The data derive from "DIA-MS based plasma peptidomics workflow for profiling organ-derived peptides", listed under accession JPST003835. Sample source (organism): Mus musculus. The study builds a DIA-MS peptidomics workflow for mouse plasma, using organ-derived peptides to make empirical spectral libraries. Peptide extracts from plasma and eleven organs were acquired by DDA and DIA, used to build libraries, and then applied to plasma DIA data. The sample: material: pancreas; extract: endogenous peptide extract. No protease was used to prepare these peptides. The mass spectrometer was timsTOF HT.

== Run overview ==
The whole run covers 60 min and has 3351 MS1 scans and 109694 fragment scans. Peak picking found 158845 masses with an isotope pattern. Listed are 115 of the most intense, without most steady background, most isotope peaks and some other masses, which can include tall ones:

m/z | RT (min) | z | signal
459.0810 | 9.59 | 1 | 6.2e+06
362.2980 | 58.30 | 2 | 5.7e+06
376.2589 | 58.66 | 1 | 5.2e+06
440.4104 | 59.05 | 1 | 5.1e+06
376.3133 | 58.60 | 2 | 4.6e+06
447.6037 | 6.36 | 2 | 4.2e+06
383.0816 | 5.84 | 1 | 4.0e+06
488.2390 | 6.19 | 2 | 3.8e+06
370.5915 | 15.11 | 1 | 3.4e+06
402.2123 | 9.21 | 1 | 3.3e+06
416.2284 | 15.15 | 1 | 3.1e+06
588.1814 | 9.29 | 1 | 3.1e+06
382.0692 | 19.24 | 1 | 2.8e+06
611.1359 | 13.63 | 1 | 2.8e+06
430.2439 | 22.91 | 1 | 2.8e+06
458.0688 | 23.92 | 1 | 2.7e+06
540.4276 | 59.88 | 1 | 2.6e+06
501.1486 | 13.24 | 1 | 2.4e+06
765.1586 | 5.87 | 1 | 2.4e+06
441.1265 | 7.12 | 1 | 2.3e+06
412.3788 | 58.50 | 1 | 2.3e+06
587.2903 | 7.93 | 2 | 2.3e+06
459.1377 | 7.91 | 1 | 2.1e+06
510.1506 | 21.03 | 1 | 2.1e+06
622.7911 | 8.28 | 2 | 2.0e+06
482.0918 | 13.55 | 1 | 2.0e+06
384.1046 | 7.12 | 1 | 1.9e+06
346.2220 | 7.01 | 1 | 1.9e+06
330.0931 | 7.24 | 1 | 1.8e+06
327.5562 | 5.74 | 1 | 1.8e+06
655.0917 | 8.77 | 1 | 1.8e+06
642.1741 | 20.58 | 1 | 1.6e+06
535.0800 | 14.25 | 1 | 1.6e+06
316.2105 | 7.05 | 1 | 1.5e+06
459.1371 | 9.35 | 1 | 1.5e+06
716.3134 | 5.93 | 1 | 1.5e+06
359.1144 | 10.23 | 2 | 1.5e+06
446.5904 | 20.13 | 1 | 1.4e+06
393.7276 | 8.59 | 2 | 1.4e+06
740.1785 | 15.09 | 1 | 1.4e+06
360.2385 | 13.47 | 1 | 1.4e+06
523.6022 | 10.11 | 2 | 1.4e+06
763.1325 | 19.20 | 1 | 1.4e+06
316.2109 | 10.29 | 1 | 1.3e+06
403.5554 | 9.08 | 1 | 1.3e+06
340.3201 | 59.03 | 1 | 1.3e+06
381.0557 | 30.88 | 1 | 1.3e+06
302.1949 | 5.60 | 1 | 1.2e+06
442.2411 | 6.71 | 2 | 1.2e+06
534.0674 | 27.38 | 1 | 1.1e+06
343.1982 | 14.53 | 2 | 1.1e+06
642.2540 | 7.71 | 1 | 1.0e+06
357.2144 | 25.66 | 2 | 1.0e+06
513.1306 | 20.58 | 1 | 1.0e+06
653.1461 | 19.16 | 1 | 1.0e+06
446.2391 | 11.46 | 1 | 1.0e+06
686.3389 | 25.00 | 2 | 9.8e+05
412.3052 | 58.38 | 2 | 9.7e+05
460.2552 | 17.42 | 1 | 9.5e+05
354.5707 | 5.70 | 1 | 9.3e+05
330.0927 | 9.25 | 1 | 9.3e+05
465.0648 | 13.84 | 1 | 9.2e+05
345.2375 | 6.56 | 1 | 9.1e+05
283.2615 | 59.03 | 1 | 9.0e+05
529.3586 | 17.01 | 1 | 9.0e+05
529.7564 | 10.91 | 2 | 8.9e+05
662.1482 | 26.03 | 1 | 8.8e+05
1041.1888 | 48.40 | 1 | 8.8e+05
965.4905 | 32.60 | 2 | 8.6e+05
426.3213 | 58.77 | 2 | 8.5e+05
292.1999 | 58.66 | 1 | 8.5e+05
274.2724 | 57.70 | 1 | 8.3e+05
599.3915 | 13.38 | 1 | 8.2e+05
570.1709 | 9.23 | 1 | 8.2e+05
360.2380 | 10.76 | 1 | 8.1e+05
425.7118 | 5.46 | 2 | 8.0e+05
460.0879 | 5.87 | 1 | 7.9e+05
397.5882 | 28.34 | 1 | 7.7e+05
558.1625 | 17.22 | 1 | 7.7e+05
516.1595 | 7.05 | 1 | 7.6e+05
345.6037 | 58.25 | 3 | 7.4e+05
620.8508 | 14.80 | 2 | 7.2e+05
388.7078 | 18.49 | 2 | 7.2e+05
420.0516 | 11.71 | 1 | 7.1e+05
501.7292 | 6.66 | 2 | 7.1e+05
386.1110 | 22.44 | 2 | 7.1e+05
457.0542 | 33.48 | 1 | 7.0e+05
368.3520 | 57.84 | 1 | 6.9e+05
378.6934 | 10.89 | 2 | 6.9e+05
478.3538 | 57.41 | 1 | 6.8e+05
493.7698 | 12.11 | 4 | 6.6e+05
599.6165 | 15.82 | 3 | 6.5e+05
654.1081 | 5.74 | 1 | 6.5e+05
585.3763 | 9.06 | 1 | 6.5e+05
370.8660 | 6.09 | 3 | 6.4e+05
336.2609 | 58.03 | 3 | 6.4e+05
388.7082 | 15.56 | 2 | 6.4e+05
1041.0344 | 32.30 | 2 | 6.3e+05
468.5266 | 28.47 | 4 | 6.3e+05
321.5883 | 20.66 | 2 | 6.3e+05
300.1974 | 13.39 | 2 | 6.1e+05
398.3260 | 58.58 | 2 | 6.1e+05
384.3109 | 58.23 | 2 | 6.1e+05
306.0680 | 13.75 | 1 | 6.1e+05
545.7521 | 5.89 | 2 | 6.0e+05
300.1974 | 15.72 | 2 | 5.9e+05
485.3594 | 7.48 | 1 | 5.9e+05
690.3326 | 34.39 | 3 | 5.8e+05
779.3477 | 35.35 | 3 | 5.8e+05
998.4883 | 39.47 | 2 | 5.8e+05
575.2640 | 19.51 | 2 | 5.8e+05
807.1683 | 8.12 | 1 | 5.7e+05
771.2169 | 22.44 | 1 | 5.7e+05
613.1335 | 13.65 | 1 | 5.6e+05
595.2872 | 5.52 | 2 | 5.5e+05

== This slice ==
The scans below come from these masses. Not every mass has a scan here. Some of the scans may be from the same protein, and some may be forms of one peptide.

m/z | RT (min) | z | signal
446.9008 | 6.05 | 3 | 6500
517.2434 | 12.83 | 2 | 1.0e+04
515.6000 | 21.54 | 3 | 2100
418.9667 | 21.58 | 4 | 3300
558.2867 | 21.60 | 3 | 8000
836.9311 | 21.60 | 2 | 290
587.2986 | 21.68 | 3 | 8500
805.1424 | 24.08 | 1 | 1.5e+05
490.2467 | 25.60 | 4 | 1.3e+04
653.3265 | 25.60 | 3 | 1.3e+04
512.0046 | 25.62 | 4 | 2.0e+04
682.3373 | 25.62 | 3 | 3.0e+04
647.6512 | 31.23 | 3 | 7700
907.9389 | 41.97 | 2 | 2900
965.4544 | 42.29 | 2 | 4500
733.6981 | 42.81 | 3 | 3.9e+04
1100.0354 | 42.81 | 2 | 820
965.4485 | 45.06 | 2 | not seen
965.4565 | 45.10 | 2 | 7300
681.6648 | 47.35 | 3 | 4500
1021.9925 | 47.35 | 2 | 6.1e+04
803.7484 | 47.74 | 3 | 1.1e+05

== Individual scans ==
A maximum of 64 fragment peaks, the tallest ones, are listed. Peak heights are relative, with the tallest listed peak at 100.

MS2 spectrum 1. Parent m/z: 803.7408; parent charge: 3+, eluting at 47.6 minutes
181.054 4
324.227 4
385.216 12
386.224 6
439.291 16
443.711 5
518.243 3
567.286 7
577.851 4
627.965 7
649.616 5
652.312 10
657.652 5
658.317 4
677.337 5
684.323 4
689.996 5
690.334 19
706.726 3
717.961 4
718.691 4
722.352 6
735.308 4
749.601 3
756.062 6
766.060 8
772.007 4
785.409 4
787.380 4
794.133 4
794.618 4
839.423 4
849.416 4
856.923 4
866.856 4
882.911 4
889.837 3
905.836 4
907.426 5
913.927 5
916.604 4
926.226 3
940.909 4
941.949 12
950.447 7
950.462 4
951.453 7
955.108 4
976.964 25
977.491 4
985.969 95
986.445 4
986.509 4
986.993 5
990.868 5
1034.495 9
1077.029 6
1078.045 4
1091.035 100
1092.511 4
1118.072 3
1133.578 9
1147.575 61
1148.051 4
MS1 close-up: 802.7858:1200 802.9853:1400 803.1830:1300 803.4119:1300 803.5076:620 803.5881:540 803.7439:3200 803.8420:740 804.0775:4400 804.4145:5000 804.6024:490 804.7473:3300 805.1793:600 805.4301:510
Suggested sequence: RLDPSDAMFVDVIHTDSAPIIP [0.90]
Protein: Pancreatic lipase-related protein 2 (Pnliprp2, P17892)
Ions assigned: 439.29 is y4; 385.22 is b3; 684.32 is b6; 443.71 is b8^2+; 849.42 is b15^2+; 950.45 is b17^2+; 985.97 is b18^2+; 1034.50 is b19^2+; 1091.04 is b20^2+; 1147.58 is b21^2+; 324.23 is y3-18; 941.95 is b17-17^2+; 976.96 is b18-18^2+

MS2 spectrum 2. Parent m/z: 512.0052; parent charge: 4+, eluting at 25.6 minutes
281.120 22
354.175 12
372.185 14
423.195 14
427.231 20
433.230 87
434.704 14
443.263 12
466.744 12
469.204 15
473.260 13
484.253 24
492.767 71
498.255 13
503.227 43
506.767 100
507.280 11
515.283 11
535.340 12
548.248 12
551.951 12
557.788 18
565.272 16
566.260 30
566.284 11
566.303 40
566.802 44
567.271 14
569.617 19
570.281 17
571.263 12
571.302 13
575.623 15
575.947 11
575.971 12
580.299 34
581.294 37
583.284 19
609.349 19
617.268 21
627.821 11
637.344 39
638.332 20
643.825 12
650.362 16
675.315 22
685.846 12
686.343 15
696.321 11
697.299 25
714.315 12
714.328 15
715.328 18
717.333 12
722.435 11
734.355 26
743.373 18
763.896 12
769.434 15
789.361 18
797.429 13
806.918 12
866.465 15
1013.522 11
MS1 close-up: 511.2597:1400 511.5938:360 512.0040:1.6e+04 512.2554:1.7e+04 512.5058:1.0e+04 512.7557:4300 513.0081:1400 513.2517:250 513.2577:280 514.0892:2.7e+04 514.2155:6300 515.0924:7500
Suggested sequence: SQKVGHLDFFPNGGKEMPG [0.99]
Protein: Pancreatic lipase-related protein 2 (Pnliprp2, P17892)
Ions assigned: 675.32 is y7; 789.36 is y8; 443.26 is b4; 637.34 is b6; 433.23 is b8^2+; 506.77 is b9^2+; 580.30 is b10^2+; 685.85 is b12^2+; 806.92 is b15^2+; 581.29 is b16^3+; 434.70 is y9-18^2+; 696.32 is y13-17^2+; 498.26 is b9-17^2+; 571.30 is b10-18^2+; 734.36 is b14-17^2+; 609.35 is a6; 583.28 is int(PNGGKE); 686.34 is b12^2+ isotope

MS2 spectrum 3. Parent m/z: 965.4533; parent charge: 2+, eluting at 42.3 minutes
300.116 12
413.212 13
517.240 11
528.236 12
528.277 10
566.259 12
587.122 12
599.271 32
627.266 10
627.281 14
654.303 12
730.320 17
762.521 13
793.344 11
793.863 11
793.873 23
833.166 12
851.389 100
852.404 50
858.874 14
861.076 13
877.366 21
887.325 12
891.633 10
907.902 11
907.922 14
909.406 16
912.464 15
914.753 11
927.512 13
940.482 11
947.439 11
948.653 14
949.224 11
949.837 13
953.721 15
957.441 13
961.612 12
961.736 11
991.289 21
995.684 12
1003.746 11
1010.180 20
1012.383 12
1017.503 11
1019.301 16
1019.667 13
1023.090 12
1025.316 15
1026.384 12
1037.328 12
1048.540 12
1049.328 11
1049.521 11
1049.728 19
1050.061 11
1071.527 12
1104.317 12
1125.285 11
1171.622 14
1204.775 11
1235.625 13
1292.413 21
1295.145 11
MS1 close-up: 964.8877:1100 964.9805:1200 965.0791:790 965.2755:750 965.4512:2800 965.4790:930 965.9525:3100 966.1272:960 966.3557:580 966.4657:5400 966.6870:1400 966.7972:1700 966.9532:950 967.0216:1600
Suggested sequence: LDPSDAMFVDVIHTDSAP [0.90]
Protein: Pancreatic lipase-related protein 2 (Pnliprp2, P17892)
Ions assigned: 627.27 is y6; 851.39 is y16^2+; 413.21 is b4; 528.24 is b5; 599.27 is b6; 730.32 is b7; 877.37 is b8; 907.92 is b17^2+; 793.86 is y15-18^2+

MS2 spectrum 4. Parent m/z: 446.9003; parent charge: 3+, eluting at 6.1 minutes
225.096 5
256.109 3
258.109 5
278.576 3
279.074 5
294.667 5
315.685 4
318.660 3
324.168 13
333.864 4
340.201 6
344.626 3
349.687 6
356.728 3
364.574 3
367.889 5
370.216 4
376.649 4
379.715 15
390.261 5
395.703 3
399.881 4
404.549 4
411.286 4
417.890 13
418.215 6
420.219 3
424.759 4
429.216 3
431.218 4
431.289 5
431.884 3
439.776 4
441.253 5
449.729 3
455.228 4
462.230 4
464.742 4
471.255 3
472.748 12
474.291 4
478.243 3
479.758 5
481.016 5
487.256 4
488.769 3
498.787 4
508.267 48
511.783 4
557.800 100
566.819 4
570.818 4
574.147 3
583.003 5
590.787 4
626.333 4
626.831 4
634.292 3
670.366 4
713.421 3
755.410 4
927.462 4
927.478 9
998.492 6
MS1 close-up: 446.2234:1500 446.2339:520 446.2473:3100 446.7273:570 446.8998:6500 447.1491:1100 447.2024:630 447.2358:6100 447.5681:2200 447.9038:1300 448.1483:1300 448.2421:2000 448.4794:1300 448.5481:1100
Suggested sequence: SHVAGEAGRRLEG [0.99]
Protein: Pancreatic lipase-related protein 2 (Pnliprp2, P17892)
Ions assigned: 315.69 is y5^2+; 379.72 is y7^2+; 472.75 is y9^2+; 508.27 is y10^2+; 557.80 is y11^2+; 626.33 is y12^2+; 417.89 is y12^3+; 225.10 is b2; 324.17 is b3; 670.37 is y6-17; 927.46 is y9-17; 998.49 is y10-17; 634.29 is b7-18; 258.11 is int(AGE); 626.83 is y12^2+ isotope

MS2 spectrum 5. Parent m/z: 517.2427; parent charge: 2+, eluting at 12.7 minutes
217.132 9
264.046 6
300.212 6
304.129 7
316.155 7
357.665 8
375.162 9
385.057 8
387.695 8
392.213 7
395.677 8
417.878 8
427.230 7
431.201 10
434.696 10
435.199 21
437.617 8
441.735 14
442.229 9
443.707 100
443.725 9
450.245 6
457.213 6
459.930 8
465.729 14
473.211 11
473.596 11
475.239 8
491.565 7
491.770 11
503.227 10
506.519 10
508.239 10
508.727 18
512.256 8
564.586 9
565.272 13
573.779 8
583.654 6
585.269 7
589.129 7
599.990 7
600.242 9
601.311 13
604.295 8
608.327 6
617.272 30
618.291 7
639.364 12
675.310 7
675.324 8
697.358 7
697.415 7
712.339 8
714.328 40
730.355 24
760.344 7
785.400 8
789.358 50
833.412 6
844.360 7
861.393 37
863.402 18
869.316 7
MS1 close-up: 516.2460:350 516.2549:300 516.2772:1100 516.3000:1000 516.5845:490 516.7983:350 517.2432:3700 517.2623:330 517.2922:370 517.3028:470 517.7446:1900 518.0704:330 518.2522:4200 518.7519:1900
Suggested sequence: FPNGGKEMPG [0.99]
Protein: Pancreatic lipase-related protein 2 (Pnliprp2, P17892)
Ions assigned: 304.13 is y3; 618.29 is y6; 675.31 is y7; 789.36 is y8; 443.71 is y9^2+; 473.21 is b5; 601.31 is b6; 730.36 is b7; 861.39 is b8; 431.20 is b8^2+; 434.70 is y9-18^2+; 435.20 is y9-17^2+; 712.34 is b7-18; 844.36 is b8-17; 217.13 is a2; 508.24 is precursor-18^2+; 508.73 is precursor-17^2+

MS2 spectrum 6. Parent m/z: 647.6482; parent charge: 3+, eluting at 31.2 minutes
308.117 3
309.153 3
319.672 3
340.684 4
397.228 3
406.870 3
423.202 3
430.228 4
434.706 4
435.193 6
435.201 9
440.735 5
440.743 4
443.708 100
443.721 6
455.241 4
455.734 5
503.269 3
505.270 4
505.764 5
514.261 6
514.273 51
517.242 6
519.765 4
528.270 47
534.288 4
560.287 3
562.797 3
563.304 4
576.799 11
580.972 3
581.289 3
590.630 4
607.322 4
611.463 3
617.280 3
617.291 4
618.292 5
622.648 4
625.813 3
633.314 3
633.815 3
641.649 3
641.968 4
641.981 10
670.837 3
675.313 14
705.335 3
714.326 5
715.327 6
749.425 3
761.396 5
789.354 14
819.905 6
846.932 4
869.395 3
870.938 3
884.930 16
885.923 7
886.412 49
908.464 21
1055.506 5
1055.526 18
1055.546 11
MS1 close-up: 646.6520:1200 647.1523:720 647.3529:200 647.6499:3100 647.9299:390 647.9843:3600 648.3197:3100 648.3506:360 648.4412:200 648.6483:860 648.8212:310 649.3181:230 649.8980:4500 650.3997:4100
Against scan 2, this peptide measures about 104.07 Da lighter. Recurring here: that scan's y7 and y8. Shifted by that mass, divided by the ion's charge: that scan's b10^2+ to 528.27 (b9^2+ here), b12^2+ to 633.82 (b11^2+ here).
Suggested sequence: (pyro)-QKVGHLDFFPNGGKEMPG [0.90]
Protein: Pancreatic lipase-related protein 2 (Pnliprp2, P17892)
Ions assigned: 618.29 is y6; 675.31 is y7; 789.35 is y8; 886.41 is y9; 443.71 is y9^2+; 517.24 is y10^2+; 761.40 is b7; 908.46 is b8; 1055.53 is b9; 528.27 is b9^2+; 576.80 is b10^2+; 633.82 is b11^2+; 884.93 is b16^2+; 434.71 is y9-18^2+; 435.19 is y9-17^2+; 641.65 is precursor-18^3+; 641.97 is precursor-17^3+; 423.20 is int(GHLD)

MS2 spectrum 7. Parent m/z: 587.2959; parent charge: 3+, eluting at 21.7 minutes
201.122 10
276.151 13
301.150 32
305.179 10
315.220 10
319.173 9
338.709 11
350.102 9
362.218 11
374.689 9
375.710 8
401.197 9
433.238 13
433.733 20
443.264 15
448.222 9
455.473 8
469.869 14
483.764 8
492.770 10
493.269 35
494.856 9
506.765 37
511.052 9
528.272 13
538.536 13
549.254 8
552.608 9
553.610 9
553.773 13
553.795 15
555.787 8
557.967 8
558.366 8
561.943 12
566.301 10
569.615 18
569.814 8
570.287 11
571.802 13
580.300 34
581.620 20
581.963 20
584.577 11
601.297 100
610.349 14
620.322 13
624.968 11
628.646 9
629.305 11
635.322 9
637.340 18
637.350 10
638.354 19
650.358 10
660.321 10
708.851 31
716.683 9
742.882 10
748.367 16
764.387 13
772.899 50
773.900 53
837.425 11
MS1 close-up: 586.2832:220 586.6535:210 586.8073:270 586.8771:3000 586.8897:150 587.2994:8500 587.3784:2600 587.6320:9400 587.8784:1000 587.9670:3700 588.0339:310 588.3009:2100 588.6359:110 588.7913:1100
Against scan 2, the neutral mass is about 285.13 Da lighter. Recurring here: that scan's b4, b6, b8^2+, b9^2+ and b10^2+.
Suggested sequence: SQKVGHLDFFPNGGKE [0.99]
Protein: Pancreatic lipase-related protein 2 (Pnliprp2, P17892)
Ions assigned: 276.15 is y2; 601.30 is y6; 301.15 is y6^2+; 748.37 is y7; 374.69 is y7^2+; 448.22 is y8^2+; 708.85 is y13^2+; 772.90 is y14^2+; 443.26 is b4; 637.34 is b6; 319.17 is b6^2+; 375.71 is b7^2+; 433.24 is b8^2+; 506.77 is b9^2+; 580.30 is b10^2+; 742.88 is b14^2+; 764.39 is y14-17^2+; 620.32 is b6-17; 581.62 is precursor-17^3+

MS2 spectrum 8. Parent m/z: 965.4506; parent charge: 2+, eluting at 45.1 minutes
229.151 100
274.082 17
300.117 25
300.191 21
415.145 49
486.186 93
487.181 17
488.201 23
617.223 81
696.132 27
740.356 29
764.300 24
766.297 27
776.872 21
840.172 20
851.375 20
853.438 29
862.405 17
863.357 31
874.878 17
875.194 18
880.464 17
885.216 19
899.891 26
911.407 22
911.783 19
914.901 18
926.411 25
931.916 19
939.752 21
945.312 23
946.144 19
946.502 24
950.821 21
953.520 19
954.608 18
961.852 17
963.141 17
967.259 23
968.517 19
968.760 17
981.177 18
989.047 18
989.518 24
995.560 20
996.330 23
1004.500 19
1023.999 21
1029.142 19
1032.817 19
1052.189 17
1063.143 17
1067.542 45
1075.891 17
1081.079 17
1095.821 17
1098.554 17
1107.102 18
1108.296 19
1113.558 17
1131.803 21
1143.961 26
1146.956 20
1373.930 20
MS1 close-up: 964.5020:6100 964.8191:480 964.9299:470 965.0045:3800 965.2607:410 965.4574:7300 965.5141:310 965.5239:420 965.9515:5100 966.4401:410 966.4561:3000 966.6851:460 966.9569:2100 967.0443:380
Suggested sequence: DPSDAMFVDVIHTDSAPI [0.99]
Protein: Pancreatic lipase-related protein 2 (Pnliprp2, P17892)
Ions assigned: 229.15 is y2; 300.19 is y3; 740.36 is y7; 853.44 is y8; 1067.54 is y10; 300.12 is b3; 415.15 is b4; 486.19 is b5; 617.22 is b6; 764.30 is b7; 863.36 is b8; 851.38 is b16^2+; 899.89 is b17^2+

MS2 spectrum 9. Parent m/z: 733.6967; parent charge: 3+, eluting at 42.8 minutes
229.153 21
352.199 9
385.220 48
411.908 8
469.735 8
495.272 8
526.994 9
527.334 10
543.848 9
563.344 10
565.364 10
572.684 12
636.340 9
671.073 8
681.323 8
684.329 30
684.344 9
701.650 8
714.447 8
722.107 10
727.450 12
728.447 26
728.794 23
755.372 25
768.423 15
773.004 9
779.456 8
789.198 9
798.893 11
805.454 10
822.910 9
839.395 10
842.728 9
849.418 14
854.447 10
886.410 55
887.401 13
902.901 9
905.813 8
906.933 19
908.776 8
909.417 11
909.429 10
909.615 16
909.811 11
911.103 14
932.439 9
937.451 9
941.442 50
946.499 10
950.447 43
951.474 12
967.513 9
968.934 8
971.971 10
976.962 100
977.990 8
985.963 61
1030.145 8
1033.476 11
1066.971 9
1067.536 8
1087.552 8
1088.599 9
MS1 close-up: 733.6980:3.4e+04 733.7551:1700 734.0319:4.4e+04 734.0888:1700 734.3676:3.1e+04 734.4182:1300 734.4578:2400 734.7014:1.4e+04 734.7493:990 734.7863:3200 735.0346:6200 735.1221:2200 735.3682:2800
Compared with scan 1, this peptide measures about 210.13 Da lighter. Shared peaks include scan 1's b3, b6, b15^2+, b17^2+ and b18^2+. Shifted by that mass: that scan's y4 to 229.15 (y2 here).
Suggested sequence: RLDPSDAMFVDVIHTDSAPI [0.99]
Protein: Pancreatic lipase-related protein 2 (Pnliprp2, P17892)
Ions assigned: 229.15 is y2; 1067.54 is y10; 385.22 is b3; 684.33 is b6; 755.37 is b7; 886.41 is b8; 1033.48 is b9; 798.89 is b14^2+; 849.42 is b15^2+; 906.93 is b16^2+; 950.45 is b17^2+; 985.96 is b18^2+; 941.44 is b17-18^2+; 976.96 is b18-18^2+; 352.20 is int(IHT)

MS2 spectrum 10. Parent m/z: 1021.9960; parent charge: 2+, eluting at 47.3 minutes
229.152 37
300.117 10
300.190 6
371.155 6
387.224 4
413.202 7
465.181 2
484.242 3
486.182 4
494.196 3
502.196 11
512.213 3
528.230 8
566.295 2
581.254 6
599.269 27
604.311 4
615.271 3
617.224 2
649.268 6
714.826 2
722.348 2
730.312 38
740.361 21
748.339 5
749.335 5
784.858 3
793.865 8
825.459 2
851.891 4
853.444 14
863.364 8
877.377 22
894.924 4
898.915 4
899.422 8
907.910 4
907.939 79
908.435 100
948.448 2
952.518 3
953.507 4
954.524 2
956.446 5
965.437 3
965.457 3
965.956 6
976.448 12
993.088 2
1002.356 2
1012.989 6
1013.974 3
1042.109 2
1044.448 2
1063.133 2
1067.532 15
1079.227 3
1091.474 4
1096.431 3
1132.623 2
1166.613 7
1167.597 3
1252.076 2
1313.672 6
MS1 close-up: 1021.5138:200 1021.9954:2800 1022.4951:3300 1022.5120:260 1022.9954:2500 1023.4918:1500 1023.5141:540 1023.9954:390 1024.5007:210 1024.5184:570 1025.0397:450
Relative to scan 3, the neutral mass is about 113.09 Da heavier. Shared peaks include that scan's b4, b5, b6, b7, b8 and b17^2+. Moved by the same mass, divided by the ion's charge: that scan's y6 to 740.36 (y7 here), y16^2+ to 907.94 (y17^2+ here).
Suggested sequence: LDPSDAMFVDVIHTDSAPI [0.99]
Protein: Pancreatic lipase-related protein 2 (Pnliprp2, P17892)
Ions assigned: 229.15 is y2; 300.19 is y3; 387.22 is y4; 740.36 is y7; 853.44 is y8; 952.52 is y9; 1067.53 is y10; 1166.61 is y11; 1313.67 is y12; 907.94 is y17^2+; 965.46 is y18^2+; 413.20 is b4; 528.23 is b5; 599.27 is b6; 730.31 is b7; 877.38 is b8; 976.45 is b9; 1091.47 is b10; 907.91 is b17^2+; 956.45 is b18^2+; 484.24 is y5-18; 722.35 is y7-18; 581.25 is b6-18; 898.92 is b17-18^2+; 948.45 is a9; 1012.99 is precursor-18^2+; 371.16 is int(PSDA); 465.18 is int(DAMF); 502.20 is int(PSDAM); 649.27 is int(PSDAMF); 899.42 is b17-18^2+ isotope; 908.44 is y17^2+ isotope

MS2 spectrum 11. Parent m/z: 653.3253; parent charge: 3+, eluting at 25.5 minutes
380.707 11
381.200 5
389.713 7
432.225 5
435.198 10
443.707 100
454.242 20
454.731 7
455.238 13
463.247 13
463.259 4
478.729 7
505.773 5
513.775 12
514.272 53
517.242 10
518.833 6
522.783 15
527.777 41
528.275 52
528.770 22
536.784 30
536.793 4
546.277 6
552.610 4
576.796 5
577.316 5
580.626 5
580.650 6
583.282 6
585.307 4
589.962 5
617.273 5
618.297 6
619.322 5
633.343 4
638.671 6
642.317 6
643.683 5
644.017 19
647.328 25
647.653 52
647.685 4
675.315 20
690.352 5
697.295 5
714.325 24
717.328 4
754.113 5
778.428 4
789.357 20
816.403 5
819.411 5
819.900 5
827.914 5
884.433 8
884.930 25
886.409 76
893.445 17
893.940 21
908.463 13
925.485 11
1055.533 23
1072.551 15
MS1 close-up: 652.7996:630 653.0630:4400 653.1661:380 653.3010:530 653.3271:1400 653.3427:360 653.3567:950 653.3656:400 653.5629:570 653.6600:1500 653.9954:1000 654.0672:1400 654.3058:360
Compared with scan 6, this peptide measures about 17.03 Da heavier. The peaks in common include scan 6's y6, y7, y8, y9, y9^2+ and y10^2+. Shifted by that mass, divided by the ion's charge: that scan's b7 to 778.43, b8 to 925.49, b9 to 1072.55, b9^2+ to 536.78, b10^2+ to 585.31.
Suggested sequence: QKVGHLDFFPNGGKEMPG [0.90]
Protein: Pancreatic lipase-related protein 2 (Pnliprp2, P17892)
Ions assigned: 618.30 is y6; 675.32 is y7; 789.36 is y8; 886.41 is y9; 443.71 is y9^2+; 517.24 is y10^2+; 778.43 is b7; 389.71 is b7^2+; 925.49 is b8; 463.25 is b8^2+; 1072.55 is b9; 536.78 is b9^2+; 585.31 is b10^2+; 642.32 is b11^2+; 827.91 is b15^2+; 893.45 is b16^2+; 435.20 is y9-17^2+; 380.71 is b7-18^2+; 381.20 is b7-17^2+; 908.46 is b8-17; 454.24 is b8-18^2+; 454.73 is b8-17^2+; 1055.53 is b9-17; 527.78 is b9-18^2+; 528.28 is b9-17^2+; 576.80 is b10-17^2+; 690.35 is b13-18^2+; 819.41 is b15-17^2+; 884.43 is b16-18^2+; 884.93 is b16-17^2+; 647.33 is precursor-18^3+; 647.65 is precursor-17^3+; 583.28 is int(PNGGKE); 893.94 is b16^2+ isotope

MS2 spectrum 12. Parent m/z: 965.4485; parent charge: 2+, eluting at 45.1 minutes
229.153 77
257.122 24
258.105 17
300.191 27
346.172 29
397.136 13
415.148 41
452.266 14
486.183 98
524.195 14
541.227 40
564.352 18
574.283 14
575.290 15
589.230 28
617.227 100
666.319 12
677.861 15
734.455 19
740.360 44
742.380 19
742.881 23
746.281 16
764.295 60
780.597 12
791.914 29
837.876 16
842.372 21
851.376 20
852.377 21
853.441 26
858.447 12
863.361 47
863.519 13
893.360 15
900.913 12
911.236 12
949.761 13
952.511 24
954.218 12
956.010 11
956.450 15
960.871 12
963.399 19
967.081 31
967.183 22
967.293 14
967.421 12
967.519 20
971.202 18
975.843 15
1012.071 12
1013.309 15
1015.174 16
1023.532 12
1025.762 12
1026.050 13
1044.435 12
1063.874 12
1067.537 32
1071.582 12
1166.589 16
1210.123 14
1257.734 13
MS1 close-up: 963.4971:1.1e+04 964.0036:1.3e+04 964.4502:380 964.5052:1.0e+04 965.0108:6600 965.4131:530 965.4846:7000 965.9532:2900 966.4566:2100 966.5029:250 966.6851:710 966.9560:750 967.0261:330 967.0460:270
The same precursor as scan 8 and at about the same time. The peaks in common include scan 8's b7, b8, b16^2+, y2, y3, y7, y8 and y10.
Suggested sequence: DPSDAMFVDVIHTDSAPI [0.99]
Protein: Pancreatic lipase-related protein 2 (Pnliprp2, P17892)
Ions assigned: 229.15 is y2; 300.19 is y3; 740.36 is y7; 853.44 is y8; 952.51 is y9; 1067.54 is y10; 1166.59 is y11; 415.15 is b4; 486.18 is b5; 617.23 is b6; 764.30 is b7; 863.36 is b8; 851.38 is b16^2+; 397.14 is b4-18; 746.28 is b7-18; 842.37 is b16-18^2+; 589.23 is a6; 956.45 is precursor-18^2+

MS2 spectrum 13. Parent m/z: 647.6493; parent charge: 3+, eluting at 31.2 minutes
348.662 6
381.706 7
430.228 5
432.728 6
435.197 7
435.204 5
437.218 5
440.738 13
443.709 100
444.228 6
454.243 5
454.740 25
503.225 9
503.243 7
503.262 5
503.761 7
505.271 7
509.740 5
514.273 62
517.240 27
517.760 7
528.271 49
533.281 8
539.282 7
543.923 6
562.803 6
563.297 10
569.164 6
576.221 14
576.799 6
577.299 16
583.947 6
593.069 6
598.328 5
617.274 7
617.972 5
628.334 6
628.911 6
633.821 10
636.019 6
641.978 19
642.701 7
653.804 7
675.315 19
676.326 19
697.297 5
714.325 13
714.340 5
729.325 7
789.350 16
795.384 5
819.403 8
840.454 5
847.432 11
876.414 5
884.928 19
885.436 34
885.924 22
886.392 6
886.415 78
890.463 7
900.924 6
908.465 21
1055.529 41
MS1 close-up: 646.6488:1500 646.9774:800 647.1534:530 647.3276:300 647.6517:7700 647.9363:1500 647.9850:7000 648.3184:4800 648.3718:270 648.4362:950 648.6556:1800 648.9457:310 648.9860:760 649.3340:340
Same precursor as scan 6 and at about the same time. Recurring here: that scan's b10^2+, b11^2+, b16^2+, y7, y8, y9, y9^2+ and y10^2+.
Suggested sequence: (pyro)-QKVGHLDFFPNGGKEMPG [0.90]
Protein: Pancreatic lipase-related protein 2 (Pnliprp2, P17892)
Ions assigned: 675.32 is y7; 789.35 is y8; 886.42 is y9; 443.71 is y9^2+; 517.24 is y10^2+; 533.28 is b5; 908.47 is b8; 454.74 is b8^2+; 1055.53 is b9; 528.27 is b9^2+; 576.80 is b10^2+; 633.82 is b11^2+; 819.40 is b15^2+; 884.93 is b16^2+; 435.20 is y9-17^2+; 890.46 is b8-18; 653.80 is b12-17^2+; 876.41 is b16-17^2+; 641.98 is precursor-17^3+; 454.24 is int(PNGGK); 885.44 is b16^2+ isotope

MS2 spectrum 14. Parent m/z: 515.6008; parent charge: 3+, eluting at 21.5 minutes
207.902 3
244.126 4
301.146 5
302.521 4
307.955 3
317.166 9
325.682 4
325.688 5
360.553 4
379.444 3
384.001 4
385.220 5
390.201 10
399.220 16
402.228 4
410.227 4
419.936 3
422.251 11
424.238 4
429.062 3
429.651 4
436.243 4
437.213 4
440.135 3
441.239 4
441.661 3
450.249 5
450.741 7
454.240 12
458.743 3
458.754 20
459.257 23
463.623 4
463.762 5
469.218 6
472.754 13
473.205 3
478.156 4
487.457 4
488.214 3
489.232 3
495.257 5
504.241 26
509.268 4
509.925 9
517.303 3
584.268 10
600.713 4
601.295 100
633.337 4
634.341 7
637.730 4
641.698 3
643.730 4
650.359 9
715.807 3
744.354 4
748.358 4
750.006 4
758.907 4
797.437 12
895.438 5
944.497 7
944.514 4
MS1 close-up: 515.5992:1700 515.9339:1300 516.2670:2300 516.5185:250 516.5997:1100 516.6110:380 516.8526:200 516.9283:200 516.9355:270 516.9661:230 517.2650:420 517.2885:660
Compared with scan 7, this peptide measures about 215.09 Da lighter. The peaks in common include scan 7's y6, y6^2+ and y7. Moved by the same mass, divided by the ion's charge: scan 7's b6 to 422.25 (b4 here), b8^2+ to 325.69 (b6^2+ here), b9^2+ to 399.22 (b7^2+ here), b10^2+ to 472.75 (b8^2+ here).
Suggested sequence: KVGHLDFFPNGGKE [0.90]
Protein: Pancreatic lipase-related protein 2 (Pnliprp2, P17892)
Ions assigned: 390.20 is y4; 504.24 is y5; 601.30 is y6; 301.15 is y6^2+; 748.36 is y7; 895.44 is y8; 422.25 is b4; 650.36 is b6; 325.69 is b6^2+; 797.44 is b7; 399.22 is b7^2+; 944.50 is b8; 472.75 is b8^2+; 584.27 is y6-17; 633.34 is b6-17; 317.17 is b6-17^2+; 509.93 is precursor-17^3+; 454.24 is int(PNGGK)

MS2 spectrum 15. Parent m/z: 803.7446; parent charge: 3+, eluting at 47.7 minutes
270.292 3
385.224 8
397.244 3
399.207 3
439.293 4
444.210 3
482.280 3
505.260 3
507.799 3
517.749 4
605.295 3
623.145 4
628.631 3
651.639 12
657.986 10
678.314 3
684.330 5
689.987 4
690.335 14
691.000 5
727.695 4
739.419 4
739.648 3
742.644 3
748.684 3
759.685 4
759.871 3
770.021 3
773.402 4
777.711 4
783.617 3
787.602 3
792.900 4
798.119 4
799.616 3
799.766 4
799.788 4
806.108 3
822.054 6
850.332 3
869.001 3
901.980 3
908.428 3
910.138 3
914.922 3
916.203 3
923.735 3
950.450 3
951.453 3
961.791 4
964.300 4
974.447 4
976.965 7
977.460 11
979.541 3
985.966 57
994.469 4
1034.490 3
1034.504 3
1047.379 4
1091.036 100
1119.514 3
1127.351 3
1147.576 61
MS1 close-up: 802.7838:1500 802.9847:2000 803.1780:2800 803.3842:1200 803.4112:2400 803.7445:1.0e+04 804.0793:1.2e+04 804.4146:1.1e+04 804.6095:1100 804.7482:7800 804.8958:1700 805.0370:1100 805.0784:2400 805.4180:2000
The same precursor as scan 1 and at about the same time. The peaks in common include scan 1's b3, b6, b17^2+, b18^2+, b19^2+, b20^2+, b21^2+ and y4.
Suggested sequence: RLDPSDAMFVDVIHTDSAPIIP [0.90]
Protein: Pancreatic lipase-related protein 2 (Pnliprp2, P17892)
Ions assigned: 439.29 is y4; 385.22 is b3; 684.33 is b6; 950.45 is b17^2+; 985.97 is b18^2+; 1034.49 is b19^2+; 1091.04 is b20^2+; 1147.58 is b21^2+; 976.97 is b18-18^2+; 977.46 is b18-17^2+

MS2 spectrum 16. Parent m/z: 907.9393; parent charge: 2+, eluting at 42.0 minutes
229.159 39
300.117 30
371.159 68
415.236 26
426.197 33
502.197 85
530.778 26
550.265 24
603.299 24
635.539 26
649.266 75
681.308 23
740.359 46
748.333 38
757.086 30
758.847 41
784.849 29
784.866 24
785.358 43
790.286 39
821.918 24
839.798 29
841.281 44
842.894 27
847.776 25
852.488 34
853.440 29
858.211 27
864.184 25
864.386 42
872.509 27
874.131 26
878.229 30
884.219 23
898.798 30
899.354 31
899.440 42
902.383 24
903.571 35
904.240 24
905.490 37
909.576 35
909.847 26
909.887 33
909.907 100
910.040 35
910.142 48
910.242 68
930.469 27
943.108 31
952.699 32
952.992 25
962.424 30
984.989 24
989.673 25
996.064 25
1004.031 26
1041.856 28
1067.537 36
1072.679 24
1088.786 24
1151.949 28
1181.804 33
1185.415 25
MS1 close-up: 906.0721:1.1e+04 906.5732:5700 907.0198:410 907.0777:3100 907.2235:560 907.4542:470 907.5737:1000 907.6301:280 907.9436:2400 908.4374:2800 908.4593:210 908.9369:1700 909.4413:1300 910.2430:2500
Compared with scan 12, this peptide measures about 115.02 Da lighter. The peaks in common include scan 12's y7, y8 and y10. Moved by the same mass: that scan's b5 to 371.16 (b4 here), b6 to 502.20 (b5 here), b7 to 649.27 (b6 here), b8 to 748.33 (b7 here).
Suggested sequence: PSDAMFVDVIHTDSAPI [0.99]
Protein: Pancreatic lipase-related protein 2 (Pnliprp2, P17892)
Ions assigned: 603.30 is y6; 740.36 is y7; 853.44 is y8; 1067.54 is y10; 300.12 is b3; 371.16 is b4; 502.20 is b5; 649.27 is b6; 748.33 is b7; 962.42 is b9; 784.85 is b15-18^2+

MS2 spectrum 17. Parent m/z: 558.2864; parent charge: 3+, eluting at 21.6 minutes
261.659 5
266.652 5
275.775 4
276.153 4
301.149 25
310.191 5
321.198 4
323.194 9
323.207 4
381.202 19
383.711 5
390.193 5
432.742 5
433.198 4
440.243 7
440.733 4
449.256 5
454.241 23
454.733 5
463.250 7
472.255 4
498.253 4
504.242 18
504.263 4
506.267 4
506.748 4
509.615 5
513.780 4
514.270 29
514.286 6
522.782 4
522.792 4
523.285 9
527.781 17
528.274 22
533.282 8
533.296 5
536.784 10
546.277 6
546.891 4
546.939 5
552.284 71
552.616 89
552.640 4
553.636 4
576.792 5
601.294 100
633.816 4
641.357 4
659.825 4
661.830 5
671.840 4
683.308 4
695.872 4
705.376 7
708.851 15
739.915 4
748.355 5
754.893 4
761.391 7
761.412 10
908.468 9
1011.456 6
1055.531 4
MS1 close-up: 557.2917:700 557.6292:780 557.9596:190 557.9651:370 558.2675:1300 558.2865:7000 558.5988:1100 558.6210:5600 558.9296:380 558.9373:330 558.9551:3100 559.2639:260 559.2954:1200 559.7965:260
Relative to scan 7, the neutral mass is about 87.03 Da lighter. Recurring here: scan 7's y2, y6, y6^2+, y7 and y13^2+. Shifted by that mass, divided by the ion's charge: that scan's b9^2+ to 463.25 (b8^2+ here), b10^2+ to 536.78 (b9^2+ here).
Suggested sequence: QKVGHLDFFPNGGKE [0.90]
Protein: Pancreatic lipase-related protein 2 (Pnliprp2, P17892)
Ions assigned: 276.15 is y2; 390.19 is y4; 504.24 is y5; 601.29 is y6; 301.15 is y6^2+; 748.36 is y7; 708.85 is y13^2+; 463.25 is b8^2+; 536.78 is b9^2+; 533.28 is b5-17; 266.65 is b5-18^2+; 323.19 is b6-18^2+; 761.39 is b7-17; 381.20 is b7-17^2+; 908.47 is b8-17; 454.24 is b8-18^2+; 454.73 is b8-17^2+; 1055.53 is b9-17; 527.78 is b9-18^2+; 528.27 is b9-17^2+; 576.79 is b10-17^2+; 633.82 is b11-17^2+; 661.83 is b12-18^2+; 754.89 is b14-17^2+; 552.28 is precursor-18^3+; 552.62 is precursor-17^3+

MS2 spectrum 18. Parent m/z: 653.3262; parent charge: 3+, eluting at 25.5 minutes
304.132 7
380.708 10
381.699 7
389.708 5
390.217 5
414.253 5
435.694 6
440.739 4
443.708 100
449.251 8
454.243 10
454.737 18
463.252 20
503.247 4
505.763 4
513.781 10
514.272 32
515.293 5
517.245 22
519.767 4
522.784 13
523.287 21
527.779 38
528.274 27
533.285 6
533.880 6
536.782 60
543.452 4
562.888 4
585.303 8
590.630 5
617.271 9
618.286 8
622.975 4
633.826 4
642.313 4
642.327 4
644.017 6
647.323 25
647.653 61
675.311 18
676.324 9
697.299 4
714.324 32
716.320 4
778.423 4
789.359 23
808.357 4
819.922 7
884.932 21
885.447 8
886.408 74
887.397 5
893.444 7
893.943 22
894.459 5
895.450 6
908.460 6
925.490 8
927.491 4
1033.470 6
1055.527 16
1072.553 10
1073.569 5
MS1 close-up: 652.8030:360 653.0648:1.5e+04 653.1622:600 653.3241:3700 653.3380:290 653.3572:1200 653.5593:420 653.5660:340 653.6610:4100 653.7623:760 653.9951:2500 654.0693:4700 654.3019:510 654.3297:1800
The same precursor as scan 11 and at about the same time. Shared peaks include that scan's b11^2+, b16^2+, y6, y7, y8, y9, y9^2+ and y10^2+.
Suggested sequence: QKVGHLDFFPNGGKEMPG [0.90]
Protein: Pancreatic lipase-related protein 2 (Pnliprp2, P17892)
Ions assigned: 304.13 is y3; 618.29 is y6; 675.31 is y7; 789.36 is y8; 886.41 is y9; 443.71 is y9^2+; 1033.47 is y10; 517.25 is y10^2+; 778.42 is b7; 389.71 is b7^2+; 925.49 is b8; 463.25 is b8^2+; 1072.55 is b9; 536.78 is b9^2+; 585.30 is b10^2+; 642.33 is b11^2+; 893.44 is b16^2+; 533.29 is b5-17; 380.71 is b7-18^2+; 908.46 is b8-17; 454.24 is b8-18^2+; 454.74 is b8-17^2+; 1055.53 is b9-17; 527.78 is b9-18^2+; 528.27 is b9-17^2+; 633.83 is b11-17^2+; 884.93 is b16-17^2+; 647.32 is precursor-18^3+; 647.65 is precursor-17^3+

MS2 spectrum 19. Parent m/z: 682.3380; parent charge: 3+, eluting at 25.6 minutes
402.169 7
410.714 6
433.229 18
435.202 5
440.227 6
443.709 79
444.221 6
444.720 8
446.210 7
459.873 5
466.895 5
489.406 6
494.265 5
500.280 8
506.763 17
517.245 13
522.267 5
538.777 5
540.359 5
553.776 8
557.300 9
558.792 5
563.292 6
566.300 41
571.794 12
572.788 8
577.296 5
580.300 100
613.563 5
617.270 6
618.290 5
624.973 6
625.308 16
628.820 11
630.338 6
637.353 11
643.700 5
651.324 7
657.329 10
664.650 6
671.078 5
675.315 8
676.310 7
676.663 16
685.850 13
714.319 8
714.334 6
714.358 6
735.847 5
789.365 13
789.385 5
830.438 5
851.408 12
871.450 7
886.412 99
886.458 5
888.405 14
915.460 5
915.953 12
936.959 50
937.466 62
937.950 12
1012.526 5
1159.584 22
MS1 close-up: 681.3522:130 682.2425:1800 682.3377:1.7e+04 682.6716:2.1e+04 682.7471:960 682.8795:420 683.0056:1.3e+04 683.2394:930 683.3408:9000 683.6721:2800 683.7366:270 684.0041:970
Same neutral mass as scan 2, in a different charge state and at about the same time. Recurring here: that scan's b6, b8^2+, b9^2+, b10^2+, b12^2+, y7 and y8.
Suggested sequence: SQKVGHLDFFPNGGKEMPG [0.99]
Protein: Pancreatic lipase-related protein 2 (Pnliprp2, P17892)
Ions assigned: 618.29 is y6; 675.32 is y7; 789.37 is y8; 886.41 is y9; 443.71 is y9^2+; 517.25 is y10^2+; 851.41 is y16^2+; 915.46 is y17^2+; 500.28 is b5; 637.35 is b6; 433.23 is b8^2+; 1012.53 is b9; 506.76 is b9^2+; 1159.58 is b10; 580.30 is b10^2+; 628.82 is b11^2+; 685.85 is b12^2+; 714.36 is b13^2+; 871.45 is b16^2+; 936.96 is b17^2+; 435.20 is y9-17^2+; 571.79 is b10-17^2+; 676.66 is precursor-17^3+; 446.21 is int(GKEM); 937.47 is b17^2+ isotope

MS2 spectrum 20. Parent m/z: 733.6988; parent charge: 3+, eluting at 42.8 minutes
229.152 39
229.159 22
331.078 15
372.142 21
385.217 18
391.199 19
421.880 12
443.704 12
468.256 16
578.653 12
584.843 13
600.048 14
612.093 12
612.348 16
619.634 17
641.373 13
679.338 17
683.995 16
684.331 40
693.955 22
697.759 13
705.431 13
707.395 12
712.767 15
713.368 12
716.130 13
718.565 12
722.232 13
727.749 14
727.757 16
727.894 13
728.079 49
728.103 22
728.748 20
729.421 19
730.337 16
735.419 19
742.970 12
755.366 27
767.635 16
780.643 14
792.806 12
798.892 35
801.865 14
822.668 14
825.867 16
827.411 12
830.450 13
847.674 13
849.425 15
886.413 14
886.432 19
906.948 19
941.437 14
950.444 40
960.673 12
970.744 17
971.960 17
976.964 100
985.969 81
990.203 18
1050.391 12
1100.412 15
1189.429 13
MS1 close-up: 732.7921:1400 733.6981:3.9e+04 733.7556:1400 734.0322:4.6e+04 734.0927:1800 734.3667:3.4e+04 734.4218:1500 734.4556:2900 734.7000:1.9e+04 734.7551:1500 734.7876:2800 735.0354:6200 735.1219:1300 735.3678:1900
The same precursor as scan 9 and at about the same time. Recurring here: that scan's b7, b8, b14^2+, b15^2+, b16^2+, b17^2+, b18^2+ and y2.
Suggested sequence: RLDPSDAMFVDVIHTDSAPI [0.90]
Protein: Pancreatic lipase-related protein 2 (Pnliprp2, P17892)
Ions assigned: 229.15 is y2; 385.22 is b3; 684.33 is b6; 755.37 is b7; 886.41 is b8; 443.70 is b8^2+; 798.89 is b14^2+; 849.43 is b15^2+; 906.95 is b16^2+; 950.44 is b17^2+; 985.97 is b18^2+; 941.44 is b17-18^2+; 976.96 is b18-18^2+

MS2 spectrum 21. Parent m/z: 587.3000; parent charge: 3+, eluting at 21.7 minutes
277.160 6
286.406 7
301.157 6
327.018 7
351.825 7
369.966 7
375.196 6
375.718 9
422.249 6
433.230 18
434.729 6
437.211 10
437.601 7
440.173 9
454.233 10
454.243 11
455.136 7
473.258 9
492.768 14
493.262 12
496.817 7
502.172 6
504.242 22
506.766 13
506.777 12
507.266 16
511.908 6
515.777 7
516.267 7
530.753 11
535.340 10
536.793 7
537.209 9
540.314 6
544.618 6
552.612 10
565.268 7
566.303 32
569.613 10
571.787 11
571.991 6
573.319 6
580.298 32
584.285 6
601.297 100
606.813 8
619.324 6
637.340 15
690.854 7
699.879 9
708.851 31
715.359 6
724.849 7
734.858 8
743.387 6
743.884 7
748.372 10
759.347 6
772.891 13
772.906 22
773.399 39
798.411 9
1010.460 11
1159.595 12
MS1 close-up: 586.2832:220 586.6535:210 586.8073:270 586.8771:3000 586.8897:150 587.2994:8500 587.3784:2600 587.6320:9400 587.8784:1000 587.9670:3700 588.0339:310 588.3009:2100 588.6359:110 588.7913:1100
The same precursor as scan 7 and at about the same time. Shared peaks include scan 7's b7^2+, b8^2+, b9^2+, b10^2+, y6, y7, y13^2+ and y14^2+.
Suggested sequence: SQKVGHLDFFPNGGKE [0.99]
Protein: Pancreatic lipase-related protein 2 (Pnliprp2, P17892)
Ions assigned: 504.24 is y5; 601.30 is y6; 748.37 is y7; 1010.46 is y9; 708.85 is y13^2+; 772.89 is y14^2+; 637.34 is b6; 375.72 is b7^2+; 433.23 is b8^2+; 506.77 is b9^2+; 1159.60 is b10; 580.30 is b10^2+; 571.79 is b10-17^2+; 798.41 is b15-17^2+; 454.24 is int(PNGGK)

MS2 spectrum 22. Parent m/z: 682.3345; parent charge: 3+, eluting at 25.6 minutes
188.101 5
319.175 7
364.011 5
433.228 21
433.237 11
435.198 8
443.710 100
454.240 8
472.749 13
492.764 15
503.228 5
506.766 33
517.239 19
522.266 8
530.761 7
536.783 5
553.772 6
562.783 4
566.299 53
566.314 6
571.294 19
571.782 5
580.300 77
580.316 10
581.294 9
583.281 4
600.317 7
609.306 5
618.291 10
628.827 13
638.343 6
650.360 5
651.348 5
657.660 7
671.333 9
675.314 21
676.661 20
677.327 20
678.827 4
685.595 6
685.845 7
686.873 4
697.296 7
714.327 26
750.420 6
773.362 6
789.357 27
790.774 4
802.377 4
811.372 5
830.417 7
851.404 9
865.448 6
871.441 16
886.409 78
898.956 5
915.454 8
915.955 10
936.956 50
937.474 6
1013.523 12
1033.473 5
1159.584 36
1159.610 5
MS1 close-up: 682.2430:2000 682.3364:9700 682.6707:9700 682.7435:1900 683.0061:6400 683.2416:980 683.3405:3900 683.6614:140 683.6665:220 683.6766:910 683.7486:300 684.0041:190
The same neutral mass as scan 2, at another charge and at about the same time. Recurring here: scan 2's b8^2+, b9^2+, b10^2+, b12^2+, y7 and y8.
Suggested sequence: SQKVGHLDFFPNGGKEMPG [0.99]
Protein: Pancreatic lipase-related protein 2 (Pnliprp2, P17892)
Ions assigned: 618.29 is y6; 675.31 is y7; 789.36 is y8; 886.41 is y9; 443.71 is y9^2+; 1033.47 is y10; 517.24 is y10^2+; 773.36 is y14^2+; 851.40 is y16^2+; 915.45 is y17^2+; 319.18 is b6^2+; 750.42 is b7; 865.45 is b8; 433.23 is b8^2+; 506.77 is b9^2+; 1159.58 is b10; 580.30 is b10^2+; 628.83 is b11^2+; 685.85 is b12^2+; 871.44 is b16^2+; 936.96 is b17^2+; 435.20 is y9-17^2+; 571.29 is b10-18^2+; 571.78 is b10-17^2+; 677.33 is b12-17^2+; 188.10 is a2; 676.66 is precursor-17^3+; 454.24 is int(PNGGK); 583.28 is int(PNGGKE); 915.96 is y17^2+ isotope

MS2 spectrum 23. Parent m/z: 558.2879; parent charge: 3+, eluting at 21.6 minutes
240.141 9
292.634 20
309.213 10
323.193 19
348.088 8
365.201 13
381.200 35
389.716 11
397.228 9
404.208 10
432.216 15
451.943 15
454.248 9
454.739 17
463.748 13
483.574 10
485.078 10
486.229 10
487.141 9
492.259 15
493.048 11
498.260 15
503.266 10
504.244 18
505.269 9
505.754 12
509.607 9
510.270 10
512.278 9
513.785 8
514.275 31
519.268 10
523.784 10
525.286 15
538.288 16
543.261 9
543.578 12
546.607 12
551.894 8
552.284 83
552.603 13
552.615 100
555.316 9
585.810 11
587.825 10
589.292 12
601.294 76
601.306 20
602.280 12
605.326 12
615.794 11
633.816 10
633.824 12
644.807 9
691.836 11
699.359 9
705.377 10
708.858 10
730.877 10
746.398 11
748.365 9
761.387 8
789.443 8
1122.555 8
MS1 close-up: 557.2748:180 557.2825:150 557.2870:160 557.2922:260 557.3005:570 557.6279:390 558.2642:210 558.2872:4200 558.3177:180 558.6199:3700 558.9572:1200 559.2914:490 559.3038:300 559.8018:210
The same precursor as scan 17 and at about the same time. Recurring here: scan 17's y5, y6, y7 and y13^2+.
Suggested sequence: QKVGHLDFFPNGGKE [0.90]
Protein: Pancreatic lipase-related protein 2 (Pnliprp2, P17892)
Ions assigned: 504.24 is y5; 601.29 is y6; 748.37 is y7; 708.86 is y13^2+; 389.72 is b7^2+; 699.36 is b13^2+; 486.23 is y5-18; 292.63 is y6-17^2+; 323.19 is b6-18^2+; 761.39 is b7-17; 381.20 is b7-17^2+; 454.25 is b8-18^2+; 454.74 is b8-17^2+; 633.82 is b11-17^2+; 552.28 is precursor-18^3+; 552.62 is precursor-17^3+

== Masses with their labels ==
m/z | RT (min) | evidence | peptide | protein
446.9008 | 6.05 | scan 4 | SHVAGEAGRRLEG | Pnliprp2
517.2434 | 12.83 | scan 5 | FPNGGKEMPG | Pnliprp2
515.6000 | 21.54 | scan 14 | KVGHLDFFPNGGKE | Pnliprp2
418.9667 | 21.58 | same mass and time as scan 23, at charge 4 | QKVGHLDFFPNGGKE | Pnliprp2
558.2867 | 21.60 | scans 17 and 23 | QKVGHLDFFPNGGKE | Pnliprp2
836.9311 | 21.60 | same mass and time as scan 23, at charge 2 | QKVGHLDFFPNGGKE | Pnliprp2
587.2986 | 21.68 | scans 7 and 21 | SQKVGHLDFFPNGGKE | Pnliprp2
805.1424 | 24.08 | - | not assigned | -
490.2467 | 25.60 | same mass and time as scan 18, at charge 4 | QKVGHLDFFPNGGKEMPG | Pnliprp2
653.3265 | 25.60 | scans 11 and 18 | QKVGHLDFFPNGGKEMPG | Pnliprp2
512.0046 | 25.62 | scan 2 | SQKVGHLDFFPNGGKEMPG | Pnliprp2
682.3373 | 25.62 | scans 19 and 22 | SQKVGHLDFFPNGGKEMPG | Pnliprp2
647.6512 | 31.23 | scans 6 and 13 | (pyro)-QKVGHLDFFPNGGKEMPG | Pnliprp2
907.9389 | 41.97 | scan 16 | PSDAMFVDVIHTDSAPI | Pnliprp2
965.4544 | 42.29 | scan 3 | LDPSDAMFVDVIHTDSAP | Pnliprp2
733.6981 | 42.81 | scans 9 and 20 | RLDPSDAMFVDVIHTDSAPI | Pnliprp2
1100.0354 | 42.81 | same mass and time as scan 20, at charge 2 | RLDPSDAMFVDVIHTDSAPI | Pnliprp2
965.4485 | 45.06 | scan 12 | DPSDAMFVDVIHTDSAPI | Pnliprp2
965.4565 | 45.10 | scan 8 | DPSDAMFVDVIHTDSAPI | Pnliprp2
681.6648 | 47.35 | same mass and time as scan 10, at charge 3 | LDPSDAMFVDVIHTDSAPI | Pnliprp2
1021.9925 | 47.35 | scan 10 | LDPSDAMFVDVIHTDSAPI | Pnliprp2
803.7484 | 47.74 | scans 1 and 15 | RLDPSDAMFVDVIHTDSAPIIP | Pnliprp2

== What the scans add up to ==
- Scans 1, 2, 3, 4, 5, 6, 7, 8, 9, 10, 11, 12, 13, 14, 15, 16, 17, 18, 19, 20, 21, 22 and 23: 13 peptides of Pancreatic lipase-related protein 2 (Pnliprp2, P17892). These scans cover residues 187-199, 222-243 and 250-268 of its 482 residues.